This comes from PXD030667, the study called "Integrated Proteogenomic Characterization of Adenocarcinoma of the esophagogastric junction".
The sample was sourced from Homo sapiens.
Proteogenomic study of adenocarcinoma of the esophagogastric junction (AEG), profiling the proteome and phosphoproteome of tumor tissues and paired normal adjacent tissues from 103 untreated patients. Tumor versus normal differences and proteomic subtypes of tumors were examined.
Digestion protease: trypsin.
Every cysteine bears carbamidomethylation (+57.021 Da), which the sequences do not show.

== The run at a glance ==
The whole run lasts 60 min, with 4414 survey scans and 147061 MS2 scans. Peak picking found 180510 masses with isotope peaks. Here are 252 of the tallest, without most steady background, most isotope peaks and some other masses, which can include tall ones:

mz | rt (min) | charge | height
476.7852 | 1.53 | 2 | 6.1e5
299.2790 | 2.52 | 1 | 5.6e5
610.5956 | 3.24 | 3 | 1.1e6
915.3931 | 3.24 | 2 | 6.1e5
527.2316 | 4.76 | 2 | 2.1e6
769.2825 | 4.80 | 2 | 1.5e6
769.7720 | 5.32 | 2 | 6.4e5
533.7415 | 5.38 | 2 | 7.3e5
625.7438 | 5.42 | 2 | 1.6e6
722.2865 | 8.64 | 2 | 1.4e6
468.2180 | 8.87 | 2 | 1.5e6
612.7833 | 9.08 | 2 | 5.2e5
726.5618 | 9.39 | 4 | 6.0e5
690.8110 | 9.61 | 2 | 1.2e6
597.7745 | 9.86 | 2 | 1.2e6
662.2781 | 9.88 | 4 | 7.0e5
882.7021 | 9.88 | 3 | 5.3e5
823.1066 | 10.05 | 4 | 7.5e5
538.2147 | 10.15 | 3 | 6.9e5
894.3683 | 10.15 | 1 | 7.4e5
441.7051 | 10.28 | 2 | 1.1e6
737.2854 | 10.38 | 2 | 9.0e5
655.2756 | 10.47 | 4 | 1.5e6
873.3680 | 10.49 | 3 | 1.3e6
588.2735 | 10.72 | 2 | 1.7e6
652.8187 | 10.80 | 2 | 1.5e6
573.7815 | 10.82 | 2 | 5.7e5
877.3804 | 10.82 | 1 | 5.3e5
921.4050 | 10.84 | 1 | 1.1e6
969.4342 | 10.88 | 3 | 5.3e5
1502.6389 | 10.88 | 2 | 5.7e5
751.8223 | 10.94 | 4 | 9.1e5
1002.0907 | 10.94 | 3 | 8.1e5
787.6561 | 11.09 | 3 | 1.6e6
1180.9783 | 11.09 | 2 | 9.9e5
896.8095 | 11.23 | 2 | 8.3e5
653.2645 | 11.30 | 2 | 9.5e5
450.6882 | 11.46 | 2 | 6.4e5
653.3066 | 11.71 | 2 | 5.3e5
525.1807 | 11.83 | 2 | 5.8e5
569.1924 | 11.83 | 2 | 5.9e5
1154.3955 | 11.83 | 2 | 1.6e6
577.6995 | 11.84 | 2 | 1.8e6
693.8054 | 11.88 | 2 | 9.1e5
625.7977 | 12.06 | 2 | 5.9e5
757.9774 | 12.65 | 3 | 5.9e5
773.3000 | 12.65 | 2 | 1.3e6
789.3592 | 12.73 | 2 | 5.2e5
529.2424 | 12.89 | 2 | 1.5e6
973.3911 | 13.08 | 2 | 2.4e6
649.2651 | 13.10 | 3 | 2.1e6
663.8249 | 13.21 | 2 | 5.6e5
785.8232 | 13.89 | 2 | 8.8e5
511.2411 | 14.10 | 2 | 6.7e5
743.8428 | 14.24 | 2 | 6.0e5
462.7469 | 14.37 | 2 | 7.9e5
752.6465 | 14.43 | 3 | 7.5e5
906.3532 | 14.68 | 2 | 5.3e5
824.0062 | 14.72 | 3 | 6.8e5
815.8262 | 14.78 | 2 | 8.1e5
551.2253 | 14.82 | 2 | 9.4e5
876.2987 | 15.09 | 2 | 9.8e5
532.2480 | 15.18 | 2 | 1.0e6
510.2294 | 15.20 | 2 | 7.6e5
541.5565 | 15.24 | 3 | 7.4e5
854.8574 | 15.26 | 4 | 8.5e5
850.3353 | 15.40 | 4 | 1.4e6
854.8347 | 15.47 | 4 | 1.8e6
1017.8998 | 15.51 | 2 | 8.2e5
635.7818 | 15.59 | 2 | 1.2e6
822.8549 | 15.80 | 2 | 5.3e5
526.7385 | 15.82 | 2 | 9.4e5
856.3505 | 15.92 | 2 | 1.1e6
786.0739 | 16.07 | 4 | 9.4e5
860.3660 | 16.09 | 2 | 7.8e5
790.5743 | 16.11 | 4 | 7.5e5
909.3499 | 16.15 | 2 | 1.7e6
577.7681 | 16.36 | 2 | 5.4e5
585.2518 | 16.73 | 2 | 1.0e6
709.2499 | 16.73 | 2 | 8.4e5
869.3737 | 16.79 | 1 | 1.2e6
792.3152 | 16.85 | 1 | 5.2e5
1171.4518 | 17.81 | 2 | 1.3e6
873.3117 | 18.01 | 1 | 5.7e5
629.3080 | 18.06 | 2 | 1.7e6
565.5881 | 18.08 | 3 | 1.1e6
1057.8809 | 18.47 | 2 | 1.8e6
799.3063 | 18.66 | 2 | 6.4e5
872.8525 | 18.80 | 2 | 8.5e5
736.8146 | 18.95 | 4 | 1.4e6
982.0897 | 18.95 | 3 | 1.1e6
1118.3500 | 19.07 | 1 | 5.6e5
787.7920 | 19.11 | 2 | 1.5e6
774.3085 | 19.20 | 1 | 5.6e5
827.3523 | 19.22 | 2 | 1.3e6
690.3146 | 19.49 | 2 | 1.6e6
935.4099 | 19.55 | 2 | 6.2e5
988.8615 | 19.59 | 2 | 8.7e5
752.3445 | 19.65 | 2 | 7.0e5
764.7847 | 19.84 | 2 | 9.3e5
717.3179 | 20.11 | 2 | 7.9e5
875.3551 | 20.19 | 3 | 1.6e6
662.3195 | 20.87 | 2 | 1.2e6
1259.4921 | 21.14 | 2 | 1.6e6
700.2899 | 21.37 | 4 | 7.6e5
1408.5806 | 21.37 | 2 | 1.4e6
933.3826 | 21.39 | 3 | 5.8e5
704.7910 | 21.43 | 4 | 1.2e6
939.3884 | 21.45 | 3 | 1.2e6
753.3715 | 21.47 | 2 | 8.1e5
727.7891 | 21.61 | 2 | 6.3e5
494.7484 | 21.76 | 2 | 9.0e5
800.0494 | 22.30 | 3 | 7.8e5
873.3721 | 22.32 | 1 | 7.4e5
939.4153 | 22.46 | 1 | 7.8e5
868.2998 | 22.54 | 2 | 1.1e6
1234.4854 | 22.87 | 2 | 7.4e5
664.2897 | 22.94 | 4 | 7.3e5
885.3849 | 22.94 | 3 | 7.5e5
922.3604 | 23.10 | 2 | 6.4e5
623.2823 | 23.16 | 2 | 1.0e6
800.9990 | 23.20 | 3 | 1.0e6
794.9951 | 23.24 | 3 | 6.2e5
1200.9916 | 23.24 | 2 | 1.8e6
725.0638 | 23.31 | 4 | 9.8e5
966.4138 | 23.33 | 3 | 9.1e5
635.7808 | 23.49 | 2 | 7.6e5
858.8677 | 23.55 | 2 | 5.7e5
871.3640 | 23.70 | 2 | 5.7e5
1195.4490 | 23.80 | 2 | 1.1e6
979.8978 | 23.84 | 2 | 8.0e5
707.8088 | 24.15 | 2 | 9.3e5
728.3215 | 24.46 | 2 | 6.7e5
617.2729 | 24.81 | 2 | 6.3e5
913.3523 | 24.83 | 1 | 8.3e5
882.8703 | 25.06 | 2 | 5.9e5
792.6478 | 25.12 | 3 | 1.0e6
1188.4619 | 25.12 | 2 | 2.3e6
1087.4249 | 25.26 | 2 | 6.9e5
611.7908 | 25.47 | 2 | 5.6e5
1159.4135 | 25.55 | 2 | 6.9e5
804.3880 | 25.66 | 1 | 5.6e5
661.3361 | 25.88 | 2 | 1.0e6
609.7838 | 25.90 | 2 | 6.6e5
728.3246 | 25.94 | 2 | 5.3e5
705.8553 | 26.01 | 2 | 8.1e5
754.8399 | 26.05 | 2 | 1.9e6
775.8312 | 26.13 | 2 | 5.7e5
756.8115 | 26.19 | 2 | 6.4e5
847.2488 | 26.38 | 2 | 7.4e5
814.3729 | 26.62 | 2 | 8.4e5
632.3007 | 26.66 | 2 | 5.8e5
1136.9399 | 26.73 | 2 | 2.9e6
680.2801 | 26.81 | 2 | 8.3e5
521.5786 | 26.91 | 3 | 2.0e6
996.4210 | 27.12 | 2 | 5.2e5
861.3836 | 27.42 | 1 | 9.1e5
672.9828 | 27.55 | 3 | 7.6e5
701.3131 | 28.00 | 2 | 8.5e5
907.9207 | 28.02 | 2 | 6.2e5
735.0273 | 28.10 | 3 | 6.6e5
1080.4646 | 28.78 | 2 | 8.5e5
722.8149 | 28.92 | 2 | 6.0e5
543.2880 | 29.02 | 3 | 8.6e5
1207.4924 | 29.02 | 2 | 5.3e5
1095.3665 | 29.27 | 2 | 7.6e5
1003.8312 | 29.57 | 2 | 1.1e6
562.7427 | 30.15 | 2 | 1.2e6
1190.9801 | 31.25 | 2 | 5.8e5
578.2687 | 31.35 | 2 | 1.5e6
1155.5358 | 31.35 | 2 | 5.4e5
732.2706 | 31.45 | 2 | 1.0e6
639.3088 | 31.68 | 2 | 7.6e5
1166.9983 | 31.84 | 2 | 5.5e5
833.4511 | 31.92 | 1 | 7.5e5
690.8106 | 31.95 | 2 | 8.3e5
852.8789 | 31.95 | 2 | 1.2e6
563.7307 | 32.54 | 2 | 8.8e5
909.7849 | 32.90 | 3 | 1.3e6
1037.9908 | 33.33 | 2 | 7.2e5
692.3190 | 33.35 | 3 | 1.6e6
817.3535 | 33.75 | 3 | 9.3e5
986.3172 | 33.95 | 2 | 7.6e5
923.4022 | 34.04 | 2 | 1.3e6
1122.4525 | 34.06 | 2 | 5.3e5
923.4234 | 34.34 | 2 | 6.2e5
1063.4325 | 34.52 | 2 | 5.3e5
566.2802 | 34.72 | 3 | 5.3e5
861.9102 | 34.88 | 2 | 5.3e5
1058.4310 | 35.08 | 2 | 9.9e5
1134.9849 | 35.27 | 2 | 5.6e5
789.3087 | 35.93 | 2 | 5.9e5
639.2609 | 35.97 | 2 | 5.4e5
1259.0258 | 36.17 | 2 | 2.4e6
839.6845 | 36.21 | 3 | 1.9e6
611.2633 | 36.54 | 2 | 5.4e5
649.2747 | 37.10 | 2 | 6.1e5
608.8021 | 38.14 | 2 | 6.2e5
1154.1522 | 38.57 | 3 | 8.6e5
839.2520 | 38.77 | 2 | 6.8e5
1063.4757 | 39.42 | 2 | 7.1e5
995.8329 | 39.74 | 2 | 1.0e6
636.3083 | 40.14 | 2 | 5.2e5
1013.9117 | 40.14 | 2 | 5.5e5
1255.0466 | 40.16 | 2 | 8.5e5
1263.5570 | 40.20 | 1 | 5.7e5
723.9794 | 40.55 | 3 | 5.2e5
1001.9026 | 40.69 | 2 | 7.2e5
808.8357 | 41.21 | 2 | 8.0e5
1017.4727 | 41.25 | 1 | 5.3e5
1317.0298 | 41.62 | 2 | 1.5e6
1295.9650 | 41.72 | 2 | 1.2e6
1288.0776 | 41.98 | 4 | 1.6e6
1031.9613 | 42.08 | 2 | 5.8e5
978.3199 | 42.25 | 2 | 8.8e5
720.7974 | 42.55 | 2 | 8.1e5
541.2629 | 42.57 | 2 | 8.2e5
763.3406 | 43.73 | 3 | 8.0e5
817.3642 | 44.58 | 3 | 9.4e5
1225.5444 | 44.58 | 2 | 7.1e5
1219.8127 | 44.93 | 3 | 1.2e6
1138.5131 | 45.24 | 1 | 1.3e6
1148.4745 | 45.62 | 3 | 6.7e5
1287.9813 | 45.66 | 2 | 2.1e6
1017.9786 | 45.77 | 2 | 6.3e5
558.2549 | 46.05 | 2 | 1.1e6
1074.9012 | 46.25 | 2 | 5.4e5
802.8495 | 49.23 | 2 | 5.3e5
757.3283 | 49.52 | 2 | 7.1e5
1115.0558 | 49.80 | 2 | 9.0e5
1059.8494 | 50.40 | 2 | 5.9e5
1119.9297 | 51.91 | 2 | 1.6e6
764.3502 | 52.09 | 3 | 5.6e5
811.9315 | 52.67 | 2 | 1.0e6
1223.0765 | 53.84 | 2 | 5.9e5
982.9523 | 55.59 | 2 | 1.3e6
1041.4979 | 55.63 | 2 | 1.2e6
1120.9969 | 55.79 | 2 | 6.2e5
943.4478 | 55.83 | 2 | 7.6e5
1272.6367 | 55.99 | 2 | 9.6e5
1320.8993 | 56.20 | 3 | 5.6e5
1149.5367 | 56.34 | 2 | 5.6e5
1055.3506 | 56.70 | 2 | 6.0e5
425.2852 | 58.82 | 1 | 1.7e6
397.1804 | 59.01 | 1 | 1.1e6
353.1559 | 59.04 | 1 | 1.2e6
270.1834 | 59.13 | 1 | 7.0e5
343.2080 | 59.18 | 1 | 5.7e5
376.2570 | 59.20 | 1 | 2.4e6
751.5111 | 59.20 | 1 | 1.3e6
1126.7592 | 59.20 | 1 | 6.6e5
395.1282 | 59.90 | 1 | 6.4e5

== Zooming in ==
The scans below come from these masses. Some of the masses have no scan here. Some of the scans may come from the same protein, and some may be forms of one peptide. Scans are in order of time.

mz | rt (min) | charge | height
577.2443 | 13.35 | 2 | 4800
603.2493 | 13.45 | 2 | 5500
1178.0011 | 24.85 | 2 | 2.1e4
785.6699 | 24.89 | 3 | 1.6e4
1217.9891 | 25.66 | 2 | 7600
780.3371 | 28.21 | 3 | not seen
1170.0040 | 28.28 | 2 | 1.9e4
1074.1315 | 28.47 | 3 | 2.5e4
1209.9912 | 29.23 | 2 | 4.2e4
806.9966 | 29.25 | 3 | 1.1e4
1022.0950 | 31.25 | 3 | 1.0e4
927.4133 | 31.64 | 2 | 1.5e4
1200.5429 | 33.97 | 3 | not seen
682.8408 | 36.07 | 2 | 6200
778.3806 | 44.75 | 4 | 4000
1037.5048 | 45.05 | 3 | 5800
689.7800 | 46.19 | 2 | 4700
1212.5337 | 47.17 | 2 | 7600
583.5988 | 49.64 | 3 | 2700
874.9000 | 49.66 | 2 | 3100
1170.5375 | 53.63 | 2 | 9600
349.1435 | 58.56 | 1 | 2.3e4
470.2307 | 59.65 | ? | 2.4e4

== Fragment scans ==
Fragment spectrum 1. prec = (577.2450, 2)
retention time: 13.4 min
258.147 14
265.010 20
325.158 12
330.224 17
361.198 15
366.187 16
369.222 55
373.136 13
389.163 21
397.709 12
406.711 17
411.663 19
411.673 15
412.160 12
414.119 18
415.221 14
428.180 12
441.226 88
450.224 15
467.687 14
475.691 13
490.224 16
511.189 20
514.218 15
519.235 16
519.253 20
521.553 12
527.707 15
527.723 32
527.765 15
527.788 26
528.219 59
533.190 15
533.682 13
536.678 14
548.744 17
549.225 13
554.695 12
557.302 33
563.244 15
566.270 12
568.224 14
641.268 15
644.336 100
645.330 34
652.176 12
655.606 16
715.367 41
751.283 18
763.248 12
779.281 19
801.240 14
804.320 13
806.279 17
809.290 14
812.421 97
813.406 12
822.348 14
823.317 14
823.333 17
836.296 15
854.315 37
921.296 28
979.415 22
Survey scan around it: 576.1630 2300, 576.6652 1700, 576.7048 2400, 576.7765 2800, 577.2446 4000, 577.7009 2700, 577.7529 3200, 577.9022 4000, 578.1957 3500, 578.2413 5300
Peptide: SSS[Phospho]PASTSPPR
Confidence in the match: good, 90%
From: T-complex protein 11-like protein 2 (TCP11L2, Q8N4U5)
Fragment ions: 369.22 = y3; 397.71 = y8-H2O(2+); 406.71 = y8(2+); 441.23 = y9-H3PO4(2+); 557.30 = y5; 644.34 = y6; 715.37 = y7; 812.42 = y8; 979.42 = y9

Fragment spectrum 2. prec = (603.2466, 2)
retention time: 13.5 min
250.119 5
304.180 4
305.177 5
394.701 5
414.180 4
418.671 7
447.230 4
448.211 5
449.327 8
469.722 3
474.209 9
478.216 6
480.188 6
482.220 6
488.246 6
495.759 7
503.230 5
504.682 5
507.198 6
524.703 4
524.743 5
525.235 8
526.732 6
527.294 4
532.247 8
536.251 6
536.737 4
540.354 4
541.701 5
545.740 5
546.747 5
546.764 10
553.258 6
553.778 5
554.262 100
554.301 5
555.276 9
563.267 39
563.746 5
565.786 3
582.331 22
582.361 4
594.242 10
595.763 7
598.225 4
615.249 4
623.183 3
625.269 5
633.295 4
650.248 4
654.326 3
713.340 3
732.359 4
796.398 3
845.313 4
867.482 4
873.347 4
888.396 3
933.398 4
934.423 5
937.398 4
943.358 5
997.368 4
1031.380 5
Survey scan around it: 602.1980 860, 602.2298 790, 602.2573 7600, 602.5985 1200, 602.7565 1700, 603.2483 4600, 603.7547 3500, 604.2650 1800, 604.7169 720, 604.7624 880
Peptide: RFSEGT[Phospho]SADR
Confidence in the match: tentative, 45%
Other possibilities: RFS[Phospho]EGTSADR - speculative, 25%; RFSEGTS[Phospho]ADR - speculative, 15%
Same sequence; the site is what is uncertain.
From: 26S proteasome regulatory subunit 10B (PSMC6, P62333)
Fragment ions, taking the likeliest candidate: 304.18 = b2; 448.21 = y4; 503.23 = b4-NH3; 507.20 = b9-H2O(2+); 554.26 = precursor-H3PO4(2+); 594.24 = precursor-H2O(2+); 845.31 = b7; 933.40 = b9-H3PO4; 1031.38 = b9

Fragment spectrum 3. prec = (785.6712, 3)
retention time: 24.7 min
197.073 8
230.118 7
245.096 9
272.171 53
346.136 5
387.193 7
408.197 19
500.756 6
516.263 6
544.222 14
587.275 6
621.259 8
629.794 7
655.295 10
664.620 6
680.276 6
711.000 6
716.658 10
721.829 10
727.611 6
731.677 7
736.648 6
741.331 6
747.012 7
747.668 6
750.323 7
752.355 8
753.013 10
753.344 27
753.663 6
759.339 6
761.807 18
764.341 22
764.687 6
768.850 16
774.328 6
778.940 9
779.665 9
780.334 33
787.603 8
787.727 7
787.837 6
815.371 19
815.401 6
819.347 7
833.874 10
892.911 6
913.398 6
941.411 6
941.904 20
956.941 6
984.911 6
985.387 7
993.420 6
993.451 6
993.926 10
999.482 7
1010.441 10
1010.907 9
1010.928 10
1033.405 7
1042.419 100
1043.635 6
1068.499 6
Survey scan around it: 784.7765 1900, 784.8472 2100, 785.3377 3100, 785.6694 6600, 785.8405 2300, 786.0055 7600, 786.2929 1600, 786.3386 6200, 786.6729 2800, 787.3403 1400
Peptide: M[Oxidation]PTQSEEEKLS[Phospho]PSPTTEDPR
Confidence in the match: good, 85%
Other possibilities: M[Oxidation]PTQSEEEKLSPS[Phospho]PTTEDPR - speculative, 5%
Same sequence; the site is what is uncertain.
From: Metastasis-associated protein MTA3 (MTA3, Q9BTC8)
Fragment ions, taking the likeliest candidate: 245.10 = b2; 272.17 = y2; 387.19 = y3; 408.20 = y7(2+); 544.22 = int PTTED; 629.79 = b11-H3PO4(2+); 721.83 = b13-H3PO4(2+); 753.01 = precursor-H3PO4(3+); 761.81 = b13-H2O(2+); 764.34 = precursor-CH4SO(3+); 768.85 = y13(2+); 779.67 = precursor-H2O(3+); 815.40 = y7; 819.35 = b14(2+); 941.41 = y16(2+); 984.91 = b17(2+); 993.45 = b18-H3PO4(2+); 999.48 = y9; 1033.41 = b18-H2O(2+); 1042.42 = b18(2+); 1068.50 = y10-H3PO4

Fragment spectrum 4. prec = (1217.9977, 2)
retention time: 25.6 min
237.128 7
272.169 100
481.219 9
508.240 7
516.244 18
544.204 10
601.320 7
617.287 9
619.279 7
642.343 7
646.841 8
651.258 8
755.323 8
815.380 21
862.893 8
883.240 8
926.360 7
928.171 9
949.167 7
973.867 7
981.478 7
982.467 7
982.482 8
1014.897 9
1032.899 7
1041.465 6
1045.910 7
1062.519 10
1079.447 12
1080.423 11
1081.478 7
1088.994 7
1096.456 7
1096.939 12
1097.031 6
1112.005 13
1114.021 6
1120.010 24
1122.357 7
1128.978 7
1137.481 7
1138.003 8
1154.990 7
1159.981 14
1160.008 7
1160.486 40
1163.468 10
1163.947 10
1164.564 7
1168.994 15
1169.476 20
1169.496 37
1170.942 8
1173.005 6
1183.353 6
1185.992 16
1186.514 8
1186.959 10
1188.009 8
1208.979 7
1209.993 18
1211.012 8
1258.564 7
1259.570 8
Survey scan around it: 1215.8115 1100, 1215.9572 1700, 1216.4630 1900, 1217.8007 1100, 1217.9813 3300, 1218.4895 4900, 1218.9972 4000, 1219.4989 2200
Peptide: M[Oxidation]PTQSEEEKLS[Phospho]PS[Phospho]PTTEDPR
Confidence in the match: good, 90%
From: Metastasis-associated protein MTA3 (MTA3, Q9BTC8)
Fragment ions: 272.17 = y2; 516.24 = y4; 544.20 = b5-NH3; 617.29 = y5; 755.32 = b7-CH4SO; 815.38 = y7; 981.48 = y9-H3PO4; 982.48 = y9-H3PO4 iso1; 1079.45 = y9; 1168.99 = precursor-H3PO4(2+); 1169.50 = precursor-H3PO4(2+) iso1; 1185.99 = precursor-CH4SO(2+); 1208.98 = precursor-H2O(2+); 1258.56 = b11-H3PO4; 1259.57 = b11-H3PO4 iso1

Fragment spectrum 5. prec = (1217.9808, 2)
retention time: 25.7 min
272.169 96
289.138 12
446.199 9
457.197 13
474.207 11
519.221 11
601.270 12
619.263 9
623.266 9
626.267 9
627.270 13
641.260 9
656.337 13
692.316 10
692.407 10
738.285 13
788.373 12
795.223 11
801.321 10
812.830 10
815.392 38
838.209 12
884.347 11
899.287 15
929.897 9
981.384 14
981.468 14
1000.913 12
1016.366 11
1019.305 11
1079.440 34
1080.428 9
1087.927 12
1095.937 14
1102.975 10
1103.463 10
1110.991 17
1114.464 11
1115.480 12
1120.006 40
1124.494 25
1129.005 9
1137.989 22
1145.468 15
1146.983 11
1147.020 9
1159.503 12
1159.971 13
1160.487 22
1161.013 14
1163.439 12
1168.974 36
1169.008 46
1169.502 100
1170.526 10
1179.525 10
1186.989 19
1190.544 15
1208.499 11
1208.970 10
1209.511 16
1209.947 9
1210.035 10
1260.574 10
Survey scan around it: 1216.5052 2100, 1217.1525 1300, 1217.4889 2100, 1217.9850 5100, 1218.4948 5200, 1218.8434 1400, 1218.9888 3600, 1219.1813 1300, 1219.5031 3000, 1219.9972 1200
The same precursor as scan 4 and at about the same time. The peaks in common include scan 4's y2, y7 and y9.
Peptide: M[Oxidation]PTQSEEEKLS[Phospho]PS[Phospho]PTTEDPR
Confidence in the match: good, 85%
Other possibilities: something unlisted - speculative, 15%
From: Metastasis-associated protein MTA3 (MTA3, Q9BTC8)
Fragment ions: 272.17 = y2; 474.21 = b4; 801.32 = b7-H2O; 815.39 = y7; 981.38 = y16(2+); 981.47 = y9-H3PO4; 1016.37 = b17-NH3(2+); 1079.44 = y9; 1095.94 = y18(2+); 1169.01 = precursor-H3PO4(2+); 1169.50 = precursor-H3PO4(2+) iso1; 1208.97 = precursor-H2O(2+)

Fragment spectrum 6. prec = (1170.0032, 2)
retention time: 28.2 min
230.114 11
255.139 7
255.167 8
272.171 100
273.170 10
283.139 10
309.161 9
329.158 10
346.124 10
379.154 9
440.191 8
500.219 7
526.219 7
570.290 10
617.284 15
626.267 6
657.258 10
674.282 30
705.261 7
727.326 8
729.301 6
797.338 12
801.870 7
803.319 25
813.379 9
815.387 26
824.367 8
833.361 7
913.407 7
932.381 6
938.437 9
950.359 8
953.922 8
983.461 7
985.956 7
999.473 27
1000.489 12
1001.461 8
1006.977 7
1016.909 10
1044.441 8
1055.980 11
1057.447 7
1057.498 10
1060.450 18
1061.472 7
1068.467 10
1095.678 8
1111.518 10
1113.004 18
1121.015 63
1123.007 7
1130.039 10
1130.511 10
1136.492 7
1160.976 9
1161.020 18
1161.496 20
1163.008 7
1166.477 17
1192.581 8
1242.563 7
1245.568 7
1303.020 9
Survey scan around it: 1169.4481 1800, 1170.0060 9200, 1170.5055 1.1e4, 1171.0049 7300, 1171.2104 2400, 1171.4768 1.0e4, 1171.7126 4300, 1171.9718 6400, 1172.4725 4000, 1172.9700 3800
Compared with scan 3, this peptide measures about 16.00 Da lighter. The peaks in common include that scan's y2, y7 and y9.
Peptide: MPTQSEEEKLS[Phospho]PSPTTEDPR
Confidence in the match: firm, 98%
From: Metastasis-associated protein MTA3 (MTA3, Q9BTC8)
Fragment ions: 230.11 = int TQ; 272.17 = y2; 346.12 = int SEE; 440.19 = b4-H2O; 617.28 = y5; 657.26 = b6-NH3; 674.28 = b6; 803.32 = b7; 815.39 = y7; 824.37 = y14-H2O(2+); 833.36 = y14(2+); 932.38 = b8; 999.47 = y9; 1006.98 = y18-H3PO4(2+); 1055.98 = y18(2+); 1060.45 = b9; 1121.02 = precursor-H3PO4(2+); 1161.02 = precursor-H2O(2+); 1161.50 = precursor-NH3(2+); 1166.48 = y10; 1242.56 = b11-H3PO4

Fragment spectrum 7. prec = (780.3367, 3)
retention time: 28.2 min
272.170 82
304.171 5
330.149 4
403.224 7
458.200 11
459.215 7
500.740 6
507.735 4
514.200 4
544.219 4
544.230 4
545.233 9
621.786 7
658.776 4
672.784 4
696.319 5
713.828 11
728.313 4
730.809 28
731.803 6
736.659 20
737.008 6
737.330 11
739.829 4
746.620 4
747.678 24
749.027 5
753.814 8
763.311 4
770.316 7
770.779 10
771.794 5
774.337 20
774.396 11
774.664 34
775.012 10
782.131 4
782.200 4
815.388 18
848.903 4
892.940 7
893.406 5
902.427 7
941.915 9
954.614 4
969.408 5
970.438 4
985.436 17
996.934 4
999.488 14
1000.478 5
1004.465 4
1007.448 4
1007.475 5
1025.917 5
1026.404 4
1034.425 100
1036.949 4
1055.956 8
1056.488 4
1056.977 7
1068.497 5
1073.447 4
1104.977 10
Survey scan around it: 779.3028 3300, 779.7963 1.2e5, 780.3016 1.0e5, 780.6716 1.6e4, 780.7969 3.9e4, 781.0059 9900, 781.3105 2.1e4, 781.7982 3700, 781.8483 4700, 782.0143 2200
Same neutral mass as scan 6, in a different charge state and at about the same time. Recurring here: that scan's y2, y7 and y9.
Peptide: MPTQSEEEKLS[Phospho]PSPTTEDPR
Confidence in the match: good, 90%
From: Metastasis-associated protein MTA3 (MTA3, Q9BTC8)
Fragment ions: 272.17 = y2; 330.15 = b3; 458.20 = b4; 545.23 = b5; 621.79 = b11-H3PO4(2+); 713.83 = b13-H3PO4(2+); 736.66 = y19(3+); 747.68 = precursor-H3PO4(3+); 753.81 = b13-H2O(2+); 774.34 = precursor-H2O(3+); 774.66 = precursor-NH3(3+); 815.39 = y7; 848.90 = y15-H3PO4(2+); 902.43 = y8; 985.44 = b18-H3PO4(2+); 996.93 = y17-NH3(2+); 999.49 = y9; 1025.92 = b18-NH3(2+); 1034.43 = b18(2+); 1055.96 = y18(2+); 1068.50 = y10-H3PO4

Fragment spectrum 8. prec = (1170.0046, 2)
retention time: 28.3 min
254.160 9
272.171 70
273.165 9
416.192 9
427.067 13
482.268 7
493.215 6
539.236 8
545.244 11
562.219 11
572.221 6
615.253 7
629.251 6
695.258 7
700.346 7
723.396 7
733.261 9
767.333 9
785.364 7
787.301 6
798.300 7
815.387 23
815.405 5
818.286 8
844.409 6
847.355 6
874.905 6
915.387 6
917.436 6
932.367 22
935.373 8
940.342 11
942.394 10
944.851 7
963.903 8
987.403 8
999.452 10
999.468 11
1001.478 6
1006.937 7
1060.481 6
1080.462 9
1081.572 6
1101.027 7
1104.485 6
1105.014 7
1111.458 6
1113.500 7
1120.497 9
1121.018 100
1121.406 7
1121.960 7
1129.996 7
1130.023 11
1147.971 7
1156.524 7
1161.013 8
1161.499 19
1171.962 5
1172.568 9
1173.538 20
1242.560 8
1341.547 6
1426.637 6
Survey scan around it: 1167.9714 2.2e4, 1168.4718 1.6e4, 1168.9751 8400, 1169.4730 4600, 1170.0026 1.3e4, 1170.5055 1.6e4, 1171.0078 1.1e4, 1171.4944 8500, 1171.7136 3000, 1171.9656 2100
Same precursor as scan 6 and at about the same time. Shared peaks include scan 6's b8, y2, y7 and y9.
Peptide: MPTQSEEEKLS[Phospho]PSPTTEDPR
Confidence in the match: fair, 80%
Other possibilities: MPTQSEEEKLSPS[Phospho]PTTEDPR - speculative, 10%
Same sequence; the site is what is uncertain.
From: Metastasis-associated protein MTA3 (MTA3, Q9BTC8)
Fragment ions, taking the likeliest candidate: 254.16 = y2-H2O; 272.17 = y2; 545.24 = b5; 815.39 = y7; 932.37 = b8; 999.47 = y9; 1060.48 = b9; 1104.49 = y19(2+); 1121.02 = precursor-H3PO4(2+); 1156.52 = b10-NH3; 1161.01 = precursor-H2O(2+); 1161.50 = precursor-NH3(2+); 1173.54 = b10; 1242.56 = b11-H3PO4; 1426.64 = b13-H3PO4

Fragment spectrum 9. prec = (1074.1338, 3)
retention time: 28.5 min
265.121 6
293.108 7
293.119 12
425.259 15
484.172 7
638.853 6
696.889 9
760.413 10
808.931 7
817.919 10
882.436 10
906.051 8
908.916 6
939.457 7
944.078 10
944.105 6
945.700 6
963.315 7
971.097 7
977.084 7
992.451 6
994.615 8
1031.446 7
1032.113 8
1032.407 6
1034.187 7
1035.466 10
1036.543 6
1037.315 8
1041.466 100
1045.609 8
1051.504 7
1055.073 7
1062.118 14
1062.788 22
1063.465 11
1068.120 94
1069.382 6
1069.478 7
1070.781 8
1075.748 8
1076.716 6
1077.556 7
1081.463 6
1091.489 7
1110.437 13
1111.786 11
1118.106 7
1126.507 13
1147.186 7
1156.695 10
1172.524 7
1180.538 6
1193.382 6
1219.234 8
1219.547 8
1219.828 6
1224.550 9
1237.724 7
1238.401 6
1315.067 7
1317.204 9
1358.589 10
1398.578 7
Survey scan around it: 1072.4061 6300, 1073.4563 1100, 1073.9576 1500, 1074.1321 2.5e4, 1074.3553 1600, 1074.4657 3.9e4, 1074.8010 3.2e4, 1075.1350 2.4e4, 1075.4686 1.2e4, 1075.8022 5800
Peptide: EYVNS[Phospho]TSEESHDEDEIRPVQQQDLHR
Confidence in the match: speculative, 25%
Other possibilities: EYVNSTS[Phospho]EESHDEDEIRPVQQQDLHR - speculative, 15%; EY[Phospho]VNSTSEESHDEDEIRPVQQQDLHR - speculative, 10%; EYVNST[Phospho]SEESHDEDEIRPVQQQDLHR - speculative, 5%; something unlisted - tentative, 45%
Same sequence; the site is what is uncertain.
From: Outer mitochondrial transmembrane helix translocase (ATAD1, Q8NBU5), if the peptide is right
Fragment ions, taking the likeliest candidate: 265.12 = a2; 293.11 = b2; 425.26 = y3; 638.85 = y10(2+); 939.46 = y15(2+); 1041.47 = precursor-H3PO4(3+); 1051.50 = y17(2+); 1068.12 = precursor-H2O(3+); 1180.54 = y19(2+); 1398.58 = b23(2+)

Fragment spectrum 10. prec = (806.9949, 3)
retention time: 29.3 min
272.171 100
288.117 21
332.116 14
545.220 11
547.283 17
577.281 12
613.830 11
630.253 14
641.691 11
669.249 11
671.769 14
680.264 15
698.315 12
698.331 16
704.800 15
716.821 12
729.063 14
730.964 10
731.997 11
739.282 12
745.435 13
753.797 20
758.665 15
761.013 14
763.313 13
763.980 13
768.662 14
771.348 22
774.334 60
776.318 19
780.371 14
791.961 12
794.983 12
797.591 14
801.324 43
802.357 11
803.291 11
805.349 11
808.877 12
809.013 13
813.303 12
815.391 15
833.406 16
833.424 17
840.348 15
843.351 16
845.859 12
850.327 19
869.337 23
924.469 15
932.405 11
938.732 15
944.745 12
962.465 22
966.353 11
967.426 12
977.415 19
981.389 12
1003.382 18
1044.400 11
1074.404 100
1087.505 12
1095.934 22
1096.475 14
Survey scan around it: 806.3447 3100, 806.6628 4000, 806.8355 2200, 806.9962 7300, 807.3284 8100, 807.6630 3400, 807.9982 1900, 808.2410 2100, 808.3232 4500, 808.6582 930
Against scan 7, the neutral mass is about 79.97 Da heavier. The peaks in common include that scan's y2 and y7. Moved by the same mass, divided by the ion's charge: scan 7's b18(2+) to 1074.40, y18(2+) to 1095.93, y19(3+) to 763.31.
Peptide: MPTQSEEEKLS[Phospho]PS[Phospho]PTTEDPR
Confidence in the match: good, 85%
Other possibilities: something unlisted - speculative, 15%
From: Metastasis-associated protein MTA3 (MTA3, Q9BTC8)
Fragment ions: 272.17 = y2; 680.26 = y11(2+); 730.96 = y18(3+); 763.31 = y19(3+); 774.33 = precursor-H3PO4(3+); 801.32 = precursor-NH3(3+); 815.39 = y7; 932.41 = y16-H3PO4(2+); 981.39 = y16(2+); 1074.40 = b18(2+); 1095.93 = y18(2+)

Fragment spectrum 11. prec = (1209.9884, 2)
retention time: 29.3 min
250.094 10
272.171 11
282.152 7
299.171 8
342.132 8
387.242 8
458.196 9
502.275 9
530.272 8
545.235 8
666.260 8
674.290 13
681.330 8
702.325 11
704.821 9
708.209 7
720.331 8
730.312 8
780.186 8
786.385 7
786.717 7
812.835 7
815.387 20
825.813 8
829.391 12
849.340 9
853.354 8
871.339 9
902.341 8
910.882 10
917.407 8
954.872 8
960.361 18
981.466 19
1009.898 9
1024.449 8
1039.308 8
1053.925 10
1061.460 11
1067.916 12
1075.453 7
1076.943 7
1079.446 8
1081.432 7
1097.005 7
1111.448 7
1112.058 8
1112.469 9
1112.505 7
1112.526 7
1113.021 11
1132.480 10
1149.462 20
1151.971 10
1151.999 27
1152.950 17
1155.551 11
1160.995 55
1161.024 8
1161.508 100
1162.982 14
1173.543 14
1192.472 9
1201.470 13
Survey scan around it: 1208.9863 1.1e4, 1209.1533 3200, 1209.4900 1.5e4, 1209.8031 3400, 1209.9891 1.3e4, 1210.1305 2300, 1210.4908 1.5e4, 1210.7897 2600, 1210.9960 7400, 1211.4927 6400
Relative to scan 6, the neutral mass is about 79.97 Da heavier. Shared peaks include that scan's b6, y2 and y7. Moved by the same mass: scan 6's y9 to 1079.45.
Peptide: MPTQSEEEKLS[Phospho]PS[Phospho]PTTEDPR
Confidence in the match: good, 90%
From: Metastasis-associated protein MTA3 (MTA3, Q9BTC8)
Fragment ions: 272.17 = y2; 545.24 = b5; 674.29 = b6; 815.39 = y7; 981.47 = y9-H3PO4; 1079.45 = y9; 1155.55 = b10-H2O; 1161.00 = precursor-H3PO4(2+); 1173.54 = b10; 1201.47 = precursor-NH3(2+)

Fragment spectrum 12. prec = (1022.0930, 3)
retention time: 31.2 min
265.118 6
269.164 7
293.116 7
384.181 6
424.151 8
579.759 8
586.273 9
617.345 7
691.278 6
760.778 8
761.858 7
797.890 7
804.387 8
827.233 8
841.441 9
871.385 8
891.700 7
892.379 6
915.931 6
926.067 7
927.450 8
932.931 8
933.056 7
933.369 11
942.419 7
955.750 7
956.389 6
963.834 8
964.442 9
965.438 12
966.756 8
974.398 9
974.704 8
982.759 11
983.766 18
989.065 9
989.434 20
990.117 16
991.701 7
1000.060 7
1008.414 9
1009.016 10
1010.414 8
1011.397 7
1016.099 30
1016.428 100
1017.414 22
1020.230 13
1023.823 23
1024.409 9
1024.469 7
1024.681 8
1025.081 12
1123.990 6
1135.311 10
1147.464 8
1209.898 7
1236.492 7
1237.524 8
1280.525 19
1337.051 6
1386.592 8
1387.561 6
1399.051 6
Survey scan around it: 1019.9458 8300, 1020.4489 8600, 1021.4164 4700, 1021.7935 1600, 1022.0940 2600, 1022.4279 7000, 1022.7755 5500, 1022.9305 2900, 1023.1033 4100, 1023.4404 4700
Peptide: EYVNSTSEES[Phospho]HDEDEIRPVQQQDLH
Confidence in the match: speculative, 20%
Other possibilities: EYVNS[Phospho]TSEESHDEDEIRPVQQQDLH - speculative, 10%; EYVNSTS[Phospho]EESHDEDEIRPVQQQDLH - speculative, 5%; something unlisted - fair, 65%
Same sequence; the site is what is uncertain.
From: Outer mitochondrial transmembrane helix translocase (ATAD1, Q8NBU5), if the peptide is right
Fragment ions, taking the likeliest candidate: 265.12 = a2; 269.16 = y2; 293.12 = b2; 384.18 = y3; 617.35 = y10(2+); 892.38 = b8-H2O; 963.83 = b16-H2O(2+); 964.44 = y16-H3PO4(2+); 989.43 = precursor-H3PO4(3+); 1016.10 = precursor-H2O(3+); 1016.43 = precursor-NH3(3+); 1337.05 = y22(2+); 1386.59 = y23(2+)

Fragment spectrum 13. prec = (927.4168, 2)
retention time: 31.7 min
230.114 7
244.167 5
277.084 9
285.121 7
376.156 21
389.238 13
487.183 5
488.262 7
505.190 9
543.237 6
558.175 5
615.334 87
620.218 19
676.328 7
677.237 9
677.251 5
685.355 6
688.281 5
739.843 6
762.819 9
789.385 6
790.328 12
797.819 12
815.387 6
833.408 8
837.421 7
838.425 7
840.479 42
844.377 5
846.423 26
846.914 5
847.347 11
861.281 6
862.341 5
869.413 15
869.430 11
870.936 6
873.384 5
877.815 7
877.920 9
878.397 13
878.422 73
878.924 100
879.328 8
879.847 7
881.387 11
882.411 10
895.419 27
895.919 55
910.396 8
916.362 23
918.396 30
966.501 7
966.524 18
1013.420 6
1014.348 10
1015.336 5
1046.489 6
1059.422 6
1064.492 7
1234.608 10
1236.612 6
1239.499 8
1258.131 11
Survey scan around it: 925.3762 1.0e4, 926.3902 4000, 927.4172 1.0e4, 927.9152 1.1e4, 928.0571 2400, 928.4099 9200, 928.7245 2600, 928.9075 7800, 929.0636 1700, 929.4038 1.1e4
Peptide: M[Oxidation]EVEDGLGS[Phospho]PKPEEIK
Confidence in the match: firm, 99%
From: Mediator of RNA polymerase II transcription subunit 13-like (MED13L, Q71F56)
Fragment ions: 277.08 = b2; 376.16 = b3; 389.24 = y3; 487.18 = b4-H2O; 505.19 = b4; 615.33 = y5; 620.22 = b5; 677.25 = b6; 739.84 = y13(2+); 789.39 = y14(2+); 790.33 = b7; 797.82 = b14(2+); 840.48 = y7; 847.35 = b8; 878.42 = precursor-H3PO4(2+); 878.92 = precursor-H3PO4(2+) iso1; 895.42 = precursor-CH4SO(2+); 895.92 = precursor-CH4SO(2+) iso1; 916.36 = b9-H3PO4; 918.40 = precursor-H2O(2+); 966.52 = y9-H3PO4; 1013.42 = b10-H3PO4; 1014.35 = b9; 1046.49 = y9-H2O; 1064.49 = y9; 1234.61 = y11; 1239.50 = b11

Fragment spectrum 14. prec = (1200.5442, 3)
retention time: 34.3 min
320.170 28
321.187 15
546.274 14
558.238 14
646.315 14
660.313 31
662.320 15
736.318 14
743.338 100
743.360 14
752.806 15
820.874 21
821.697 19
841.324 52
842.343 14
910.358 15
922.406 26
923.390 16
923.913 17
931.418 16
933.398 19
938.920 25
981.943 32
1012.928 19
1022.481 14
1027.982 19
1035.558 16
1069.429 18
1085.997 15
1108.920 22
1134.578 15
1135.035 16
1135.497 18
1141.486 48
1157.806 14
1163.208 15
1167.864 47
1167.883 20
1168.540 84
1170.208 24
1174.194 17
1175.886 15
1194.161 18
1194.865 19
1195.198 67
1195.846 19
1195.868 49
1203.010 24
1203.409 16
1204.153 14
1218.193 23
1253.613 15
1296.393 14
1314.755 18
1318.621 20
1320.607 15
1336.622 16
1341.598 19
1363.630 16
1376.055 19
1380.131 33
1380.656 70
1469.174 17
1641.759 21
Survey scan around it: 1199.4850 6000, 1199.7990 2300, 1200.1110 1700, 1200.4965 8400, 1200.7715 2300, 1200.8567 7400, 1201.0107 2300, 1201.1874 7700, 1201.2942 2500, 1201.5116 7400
Peptide: YRPENT[Phospho]PEPVSTSVSHYGAEPTTVSPCPSSSAK
Confidence in the match: good, 90%
From: Tyrosine-protein kinase Yes (YES1, P07947)
Fragment ions: 320.17 = b2; 546.27 = b4; 660.31 = b5; 736.32 = y7; 743.34 = b6-H3PO4; 841.32 = b6; 922.41 = b16-H2O(2+); 931.42 = b16(2+); 981.94 = y19(2+); 1012.93 = b17(2+); 1022.48 = y20-H2O(2+); 1027.98 = b19-H3PO4(2+); 1141.49 = b20(2+); 1167.88 = precursor-H3PO4(3+); 1194.87 = precursor-NH3(3+); 1195.20 = precursor-NH3(3+) iso1; 1318.62 = y13; 1380.13 = y27(2+)

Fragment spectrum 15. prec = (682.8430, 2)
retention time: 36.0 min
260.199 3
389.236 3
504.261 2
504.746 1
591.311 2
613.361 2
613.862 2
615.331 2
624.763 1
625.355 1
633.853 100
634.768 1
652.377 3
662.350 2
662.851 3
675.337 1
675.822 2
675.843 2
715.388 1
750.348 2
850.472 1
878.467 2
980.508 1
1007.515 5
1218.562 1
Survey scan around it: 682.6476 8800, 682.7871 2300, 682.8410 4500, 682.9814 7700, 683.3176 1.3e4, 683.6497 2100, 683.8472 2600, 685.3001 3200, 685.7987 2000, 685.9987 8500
Peptide: LLS[Phospho]REAPEELK
Confidence in the match: good, 90%
From: Mediator of RNA polymerase II transcription subunit 13-like (MED13L, Q71F56)
Fragment ions: 260.20 = y2; 389.24 = y3; 504.26 = b9-H3PO4(2+); 615.33 = y5; 633.85 = precursor-H3PO4(2+); 652.38 = b6-H3PO4; 750.35 = b6; 878.47 = b8-H3PO4; 1007.52 = b9-H3PO4; 1218.56 = b10

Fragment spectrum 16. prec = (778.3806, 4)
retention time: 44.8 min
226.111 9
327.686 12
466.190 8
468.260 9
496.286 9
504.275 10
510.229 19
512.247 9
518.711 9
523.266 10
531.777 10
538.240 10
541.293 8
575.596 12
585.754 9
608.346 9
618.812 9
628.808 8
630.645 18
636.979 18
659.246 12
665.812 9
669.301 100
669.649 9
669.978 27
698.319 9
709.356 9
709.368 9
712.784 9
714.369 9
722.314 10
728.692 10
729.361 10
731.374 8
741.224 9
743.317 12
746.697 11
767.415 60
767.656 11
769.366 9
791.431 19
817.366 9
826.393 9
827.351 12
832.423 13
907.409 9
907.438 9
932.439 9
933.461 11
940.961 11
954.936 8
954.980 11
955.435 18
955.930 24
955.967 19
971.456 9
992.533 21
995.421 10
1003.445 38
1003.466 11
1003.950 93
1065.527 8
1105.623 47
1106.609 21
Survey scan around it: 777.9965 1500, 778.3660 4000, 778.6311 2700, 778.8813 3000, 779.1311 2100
Peptide: KWPQGAVPQLPPSAPATSEMTTT[Phospho]PERPR
Confidence in the match: speculative, 25%
Other possibilities: KWPQGAVPQLPPSAPATS[Phospho]EMTTTPERPR - speculative, 20%; KWPQGAVPQLPPS[Phospho]APATSEMTTTPERPR - speculative, 20%; KWPQGAVPQLPPSAPAT[Phospho]SEMTTTPERPR - speculative, 10%; something unlisted - speculative, 25%
Same sequence; the site is what is uncertain.
From: Multifunctional protein CAD (CAD, P27708), if the peptide is right
Fragment ions, taking the likeliest candidate: 327.69 = y5(2+); 510.23 = y8-H2O(2+); 523.27 = b4-NH3; 575.60 = y15(3+); 669.30 = y18(3+); 743.32 = y12(2+); 767.42 = b7; 817.37 = y6-H2O; 954.94 = y17(2+); 955.44 = y17(2+) iso1; 955.93 = y17(2+) iso2; 992.53 = b9; 1003.47 = y18(2+); 1105.62 = b10

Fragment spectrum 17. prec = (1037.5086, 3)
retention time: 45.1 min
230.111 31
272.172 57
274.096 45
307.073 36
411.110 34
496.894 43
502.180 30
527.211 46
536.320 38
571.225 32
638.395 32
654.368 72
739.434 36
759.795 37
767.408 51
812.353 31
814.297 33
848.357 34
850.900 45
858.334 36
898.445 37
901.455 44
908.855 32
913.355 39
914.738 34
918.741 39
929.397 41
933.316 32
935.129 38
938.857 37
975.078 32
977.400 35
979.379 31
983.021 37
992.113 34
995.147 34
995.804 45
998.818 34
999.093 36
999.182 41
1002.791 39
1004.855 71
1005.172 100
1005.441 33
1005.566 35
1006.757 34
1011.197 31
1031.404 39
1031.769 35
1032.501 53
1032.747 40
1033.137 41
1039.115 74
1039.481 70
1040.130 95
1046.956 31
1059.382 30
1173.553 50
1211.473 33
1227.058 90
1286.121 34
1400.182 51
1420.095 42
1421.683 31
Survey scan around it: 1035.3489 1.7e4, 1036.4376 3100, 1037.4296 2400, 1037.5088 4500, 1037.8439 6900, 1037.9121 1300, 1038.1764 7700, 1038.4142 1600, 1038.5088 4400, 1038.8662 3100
Peptide: KWPQGAVPQLPPSAPATSEMTTT[Phospho]PERPR
Confidence in the match: speculative, 30%
Other possibilities: KWPQGAVPQLPPSAPATS[Phospho]EMTTTPERPR - speculative, 10%; KWPQGAVPQLPPS[Phospho]APATSEMTTTPERPR - speculative, 5%; something unlisted - tentative, 55%
Same sequence; the site is what is uncertain.
From: Multifunctional protein CAD (CAD, P27708), if the peptide is right
Fragment ions, taking the likeliest candidate: 272.17 = y2; 654.37 = y5; 767.41 = b7; 1004.86 = precursor-H3PO4(3+); 1286.12 = y24(2+)

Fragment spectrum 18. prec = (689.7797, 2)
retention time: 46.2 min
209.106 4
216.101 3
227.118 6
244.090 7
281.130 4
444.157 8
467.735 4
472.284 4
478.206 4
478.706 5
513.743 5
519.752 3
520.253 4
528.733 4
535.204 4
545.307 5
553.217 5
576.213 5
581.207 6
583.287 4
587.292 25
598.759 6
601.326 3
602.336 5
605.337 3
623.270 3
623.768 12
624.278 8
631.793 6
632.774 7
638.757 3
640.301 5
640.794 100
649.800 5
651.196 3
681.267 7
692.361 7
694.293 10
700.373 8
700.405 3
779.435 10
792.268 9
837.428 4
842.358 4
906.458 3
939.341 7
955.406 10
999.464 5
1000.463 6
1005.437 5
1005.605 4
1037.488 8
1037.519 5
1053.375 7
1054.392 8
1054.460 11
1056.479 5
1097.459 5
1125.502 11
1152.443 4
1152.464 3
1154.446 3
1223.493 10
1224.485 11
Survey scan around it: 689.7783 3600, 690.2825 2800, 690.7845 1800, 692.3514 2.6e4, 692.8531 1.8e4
Peptide: DQMS[Phospho]HLFNVAH
Confidence in the match: firm, 99%
From: Multifunctional protein CAD (CAD, P27708)
Fragment ions: 216.10 = a2; 227.12 = y2; 244.09 = b2; 444.16 = b4-H3PO4; 478.21 = b8-H3PO4(2+); 581.21 = b5-H3PO4; 583.29 = y10-H3PO4(2+); 587.29 = y5; 623.27 = y10-H2O(2+); 623.77 = y10-NH3(2+); 640.79 = precursor-H3PO4(2+); 681.27 = precursor-NH3(2+); 694.29 = b6-H3PO4; 700.37 = y6; 792.27 = b6; 837.43 = y7; 906.46 = y8-H3PO4; 939.34 = b7; 955.41 = b8-H3PO4; 1037.49 = y9-H3PO4; 1053.38 = b8; 1054.46 = b9-H3PO4; 1125.50 = b10-H3PO4; 1152.46 = b9; 1223.49 = b10

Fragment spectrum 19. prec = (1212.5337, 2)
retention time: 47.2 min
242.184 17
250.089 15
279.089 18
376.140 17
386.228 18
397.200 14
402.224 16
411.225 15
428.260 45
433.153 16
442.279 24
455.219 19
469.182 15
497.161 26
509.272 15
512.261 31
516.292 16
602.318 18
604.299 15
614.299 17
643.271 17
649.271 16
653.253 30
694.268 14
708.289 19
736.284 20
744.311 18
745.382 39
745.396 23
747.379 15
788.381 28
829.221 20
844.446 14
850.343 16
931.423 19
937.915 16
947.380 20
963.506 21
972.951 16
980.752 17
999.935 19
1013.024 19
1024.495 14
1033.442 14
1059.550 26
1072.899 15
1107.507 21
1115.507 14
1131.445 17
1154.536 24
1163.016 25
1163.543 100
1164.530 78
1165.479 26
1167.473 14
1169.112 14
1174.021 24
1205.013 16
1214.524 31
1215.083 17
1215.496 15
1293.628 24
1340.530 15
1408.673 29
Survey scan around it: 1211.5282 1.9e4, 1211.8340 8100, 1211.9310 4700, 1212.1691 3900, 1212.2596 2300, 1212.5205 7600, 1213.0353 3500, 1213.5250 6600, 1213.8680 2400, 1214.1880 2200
Peptide: LKES[Phospho]DSEFDSFSQVTESPVGR
Confidence in the match: fair, 70%
Other possibilities: LKESDS[Phospho]EFDSFSQVTESPVGR - speculative, 20%
Same sequence; the site is what is uncertain.
From: PAN2-PAN3 deadenylation complex catalytic subunit PAN2 (PAN2, Q504Q3)
Fragment ions, taking the likeliest candidate: 242.18 = b2; 428.26 = y4; 653.25 = b5; 745.38 = y7; 844.45 = y8; 1033.44 = b9-H3PO4; 1059.55 = y10; 1131.45 = b9; 1163.54 = precursor-H3PO4(2+); 1293.63 = y12; 1408.67 = y13

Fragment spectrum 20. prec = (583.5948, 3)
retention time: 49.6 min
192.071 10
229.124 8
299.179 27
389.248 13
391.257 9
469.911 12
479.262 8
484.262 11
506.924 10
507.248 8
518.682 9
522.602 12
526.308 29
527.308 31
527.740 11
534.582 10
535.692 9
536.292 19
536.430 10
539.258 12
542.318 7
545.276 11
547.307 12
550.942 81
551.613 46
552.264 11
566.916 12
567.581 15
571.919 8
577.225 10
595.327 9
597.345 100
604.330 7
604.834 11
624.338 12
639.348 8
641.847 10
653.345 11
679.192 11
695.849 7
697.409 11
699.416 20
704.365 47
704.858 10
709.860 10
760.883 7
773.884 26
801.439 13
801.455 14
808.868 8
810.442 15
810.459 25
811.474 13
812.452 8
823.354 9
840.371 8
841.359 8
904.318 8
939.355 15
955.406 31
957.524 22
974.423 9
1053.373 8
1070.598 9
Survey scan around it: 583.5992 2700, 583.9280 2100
Compared with scan 18, the neutral mass is about 370.22 Da heavier. Shared peaks include that scan's b7 and b8. Moved by the same mass: scan 18's y2 to 597.35 (y5 here), y5 to 957.52 (y8 here), y6 to 1070.60 (y9 here).
Peptide: DQMS[Phospho]HLFNVAHTLR
Confidence in the match: firm, 99%
From: Multifunctional protein CAD (CAD, P27708)
Fragment ions: 299.18 = y5(2+); 389.25 = y3; 479.26 = y8(2+); 518.68 = b8-NH3(2+); 526.31 = y4; 527.74 = b9-H3PO4(2+); 550.94 = precursor-H3PO4(3+); 595.33 = y10-H2O(2+); 597.35 = y5; 604.33 = y10(2+); 604.83 = y10(2+) iso1; 679.19 = b5; 704.37 = y12-H3PO4(2+); 808.87 = y13-NH3(2+); 810.46 = y7; 841.36 = b7-H3PO4; 939.36 = b7; 955.41 = b8-H3PO4; 957.52 = y8; 1053.37 = b8; 1070.60 = y9

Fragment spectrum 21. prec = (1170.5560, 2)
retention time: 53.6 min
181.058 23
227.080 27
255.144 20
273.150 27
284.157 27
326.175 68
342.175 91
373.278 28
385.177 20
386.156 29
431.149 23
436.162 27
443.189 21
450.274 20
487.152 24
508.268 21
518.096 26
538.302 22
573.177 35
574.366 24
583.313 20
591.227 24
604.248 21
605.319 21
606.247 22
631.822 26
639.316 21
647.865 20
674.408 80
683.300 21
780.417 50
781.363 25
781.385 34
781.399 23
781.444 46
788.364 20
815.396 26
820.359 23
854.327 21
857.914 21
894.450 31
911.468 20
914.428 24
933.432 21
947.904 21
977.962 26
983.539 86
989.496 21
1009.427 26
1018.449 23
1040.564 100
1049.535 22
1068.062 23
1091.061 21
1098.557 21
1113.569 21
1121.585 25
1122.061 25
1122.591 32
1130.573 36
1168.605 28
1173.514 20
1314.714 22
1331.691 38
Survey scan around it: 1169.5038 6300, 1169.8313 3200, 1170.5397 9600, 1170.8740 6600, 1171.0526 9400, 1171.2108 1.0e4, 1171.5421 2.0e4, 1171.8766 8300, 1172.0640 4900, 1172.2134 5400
Peptide: GSKS[Phospho]PDLLMYQGPPDTAEIIK
Confidence in the match: good, 90%
From: Alpha-ketoglutarate dehydrogenase component 4 (KGD4, P82909)
Fragment ions: 255.14 = b3-H2O; 342.18 = b4-H3PO4; 373.28 = y3; 674.41 = y6; 780.42 = b8-H3PO4; 911.47 = b9-H3PO4; 983.54 = y9; 1009.43 = b9; 1040.56 = y10; 1049.54 = y19-H3PO4(2+); 1098.56 = y19(2+); 1121.59 = precursor-H3PO4(2+); 1168.61 = y11; 1331.69 = y12

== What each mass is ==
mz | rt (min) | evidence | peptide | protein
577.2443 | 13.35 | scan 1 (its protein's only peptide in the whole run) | SSS[Phospho]PASTSPPR | TCP11L2 (rests on one peptide)
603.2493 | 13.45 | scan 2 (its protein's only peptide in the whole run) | RFSEGT[Phospho]SADR (site uncertain) | PSMC6 (rests on one peptide)
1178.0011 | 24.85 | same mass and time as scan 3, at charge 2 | M[Oxidation]PTQSEEEKLS[Phospho]PSPTTEDPR (site uncertain) | MTA3
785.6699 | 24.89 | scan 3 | M[Oxidation]PTQSEEEKLS[Phospho]PSPTTEDPR (site uncertain) | MTA3
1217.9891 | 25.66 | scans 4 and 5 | M[Oxidation]PTQSEEEKLS[Phospho]PS[Phospho]PTTEDPR | MTA3
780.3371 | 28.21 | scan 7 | MPTQSEEEKLS[Phospho]PSPTTEDPR | MTA3
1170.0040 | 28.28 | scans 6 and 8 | MPTQSEEEKLS[Phospho]PSPTTEDPR | MTA3
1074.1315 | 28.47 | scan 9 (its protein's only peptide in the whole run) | EYVNS[Phospho]TSEESHDEDEIRPVQQQDLHR (only a guess) | ATAD1, if the peptide is right (rests on one peptide)
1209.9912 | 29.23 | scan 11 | MPTQSEEEKLS[Phospho]PS[Phospho]PTTEDPR | MTA3
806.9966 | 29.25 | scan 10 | MPTQSEEEKLS[Phospho]PS[Phospho]PTTEDPR | MTA3
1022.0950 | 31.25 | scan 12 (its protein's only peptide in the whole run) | EYVNSTSEES[Phospho]HDEDEIRPVQQQDLH (only a guess) | ATAD1, if the peptide is right (rests on one peptide)
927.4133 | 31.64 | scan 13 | M[Oxidation]EVEDGLGS[Phospho]PKPEEIK | MED13L
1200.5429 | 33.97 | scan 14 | YRPENT[Phospho]PEPVSTSVSHYGAEPTTVSPCPSSSAK | YES1
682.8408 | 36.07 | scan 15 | LLS[Phospho]REAPEELK | MED13L
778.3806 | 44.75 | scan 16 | KWPQGAVPQLPPSAPATSEMTTT[Phospho]PERPR (only a guess) | CAD, if the peptide is right
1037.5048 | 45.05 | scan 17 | KWPQGAVPQLPPSAPATSEMTTT[Phospho]PERPR (only a guess) | CAD, if the peptide is right
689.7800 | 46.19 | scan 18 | DQMS[Phospho]HLFNVAH | CAD
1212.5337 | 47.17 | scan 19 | LKES[Phospho]DSEFDSFSQVTESPVGR (site uncertain) | PAN2
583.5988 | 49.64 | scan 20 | DQMS[Phospho]HLFNVAHTLR | CAD
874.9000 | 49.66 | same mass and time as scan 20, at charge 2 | DQMS[Phospho]HLFNVAHTLR | CAD
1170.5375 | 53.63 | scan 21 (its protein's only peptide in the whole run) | GSKS[Phospho]PDLLMYQGPPDTAEIIK | KGD4 (rests on one peptide)
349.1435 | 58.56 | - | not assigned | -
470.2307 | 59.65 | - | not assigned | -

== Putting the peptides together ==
- Scans 13 and 15: 2 peptides of Mediator of RNA polymerase II transcription subunit 13-like (MED13L, Q71F56). These scans cover residues 915-930 and 2081-2091 of its 2210 residues.
- Scans 18 and 20: 2 peptides of Multifunctional protein CAD (CAD, P27708). These scans cover residues 1935-1948 of its 2225 residues. Scans 16 and 17 may belong here too.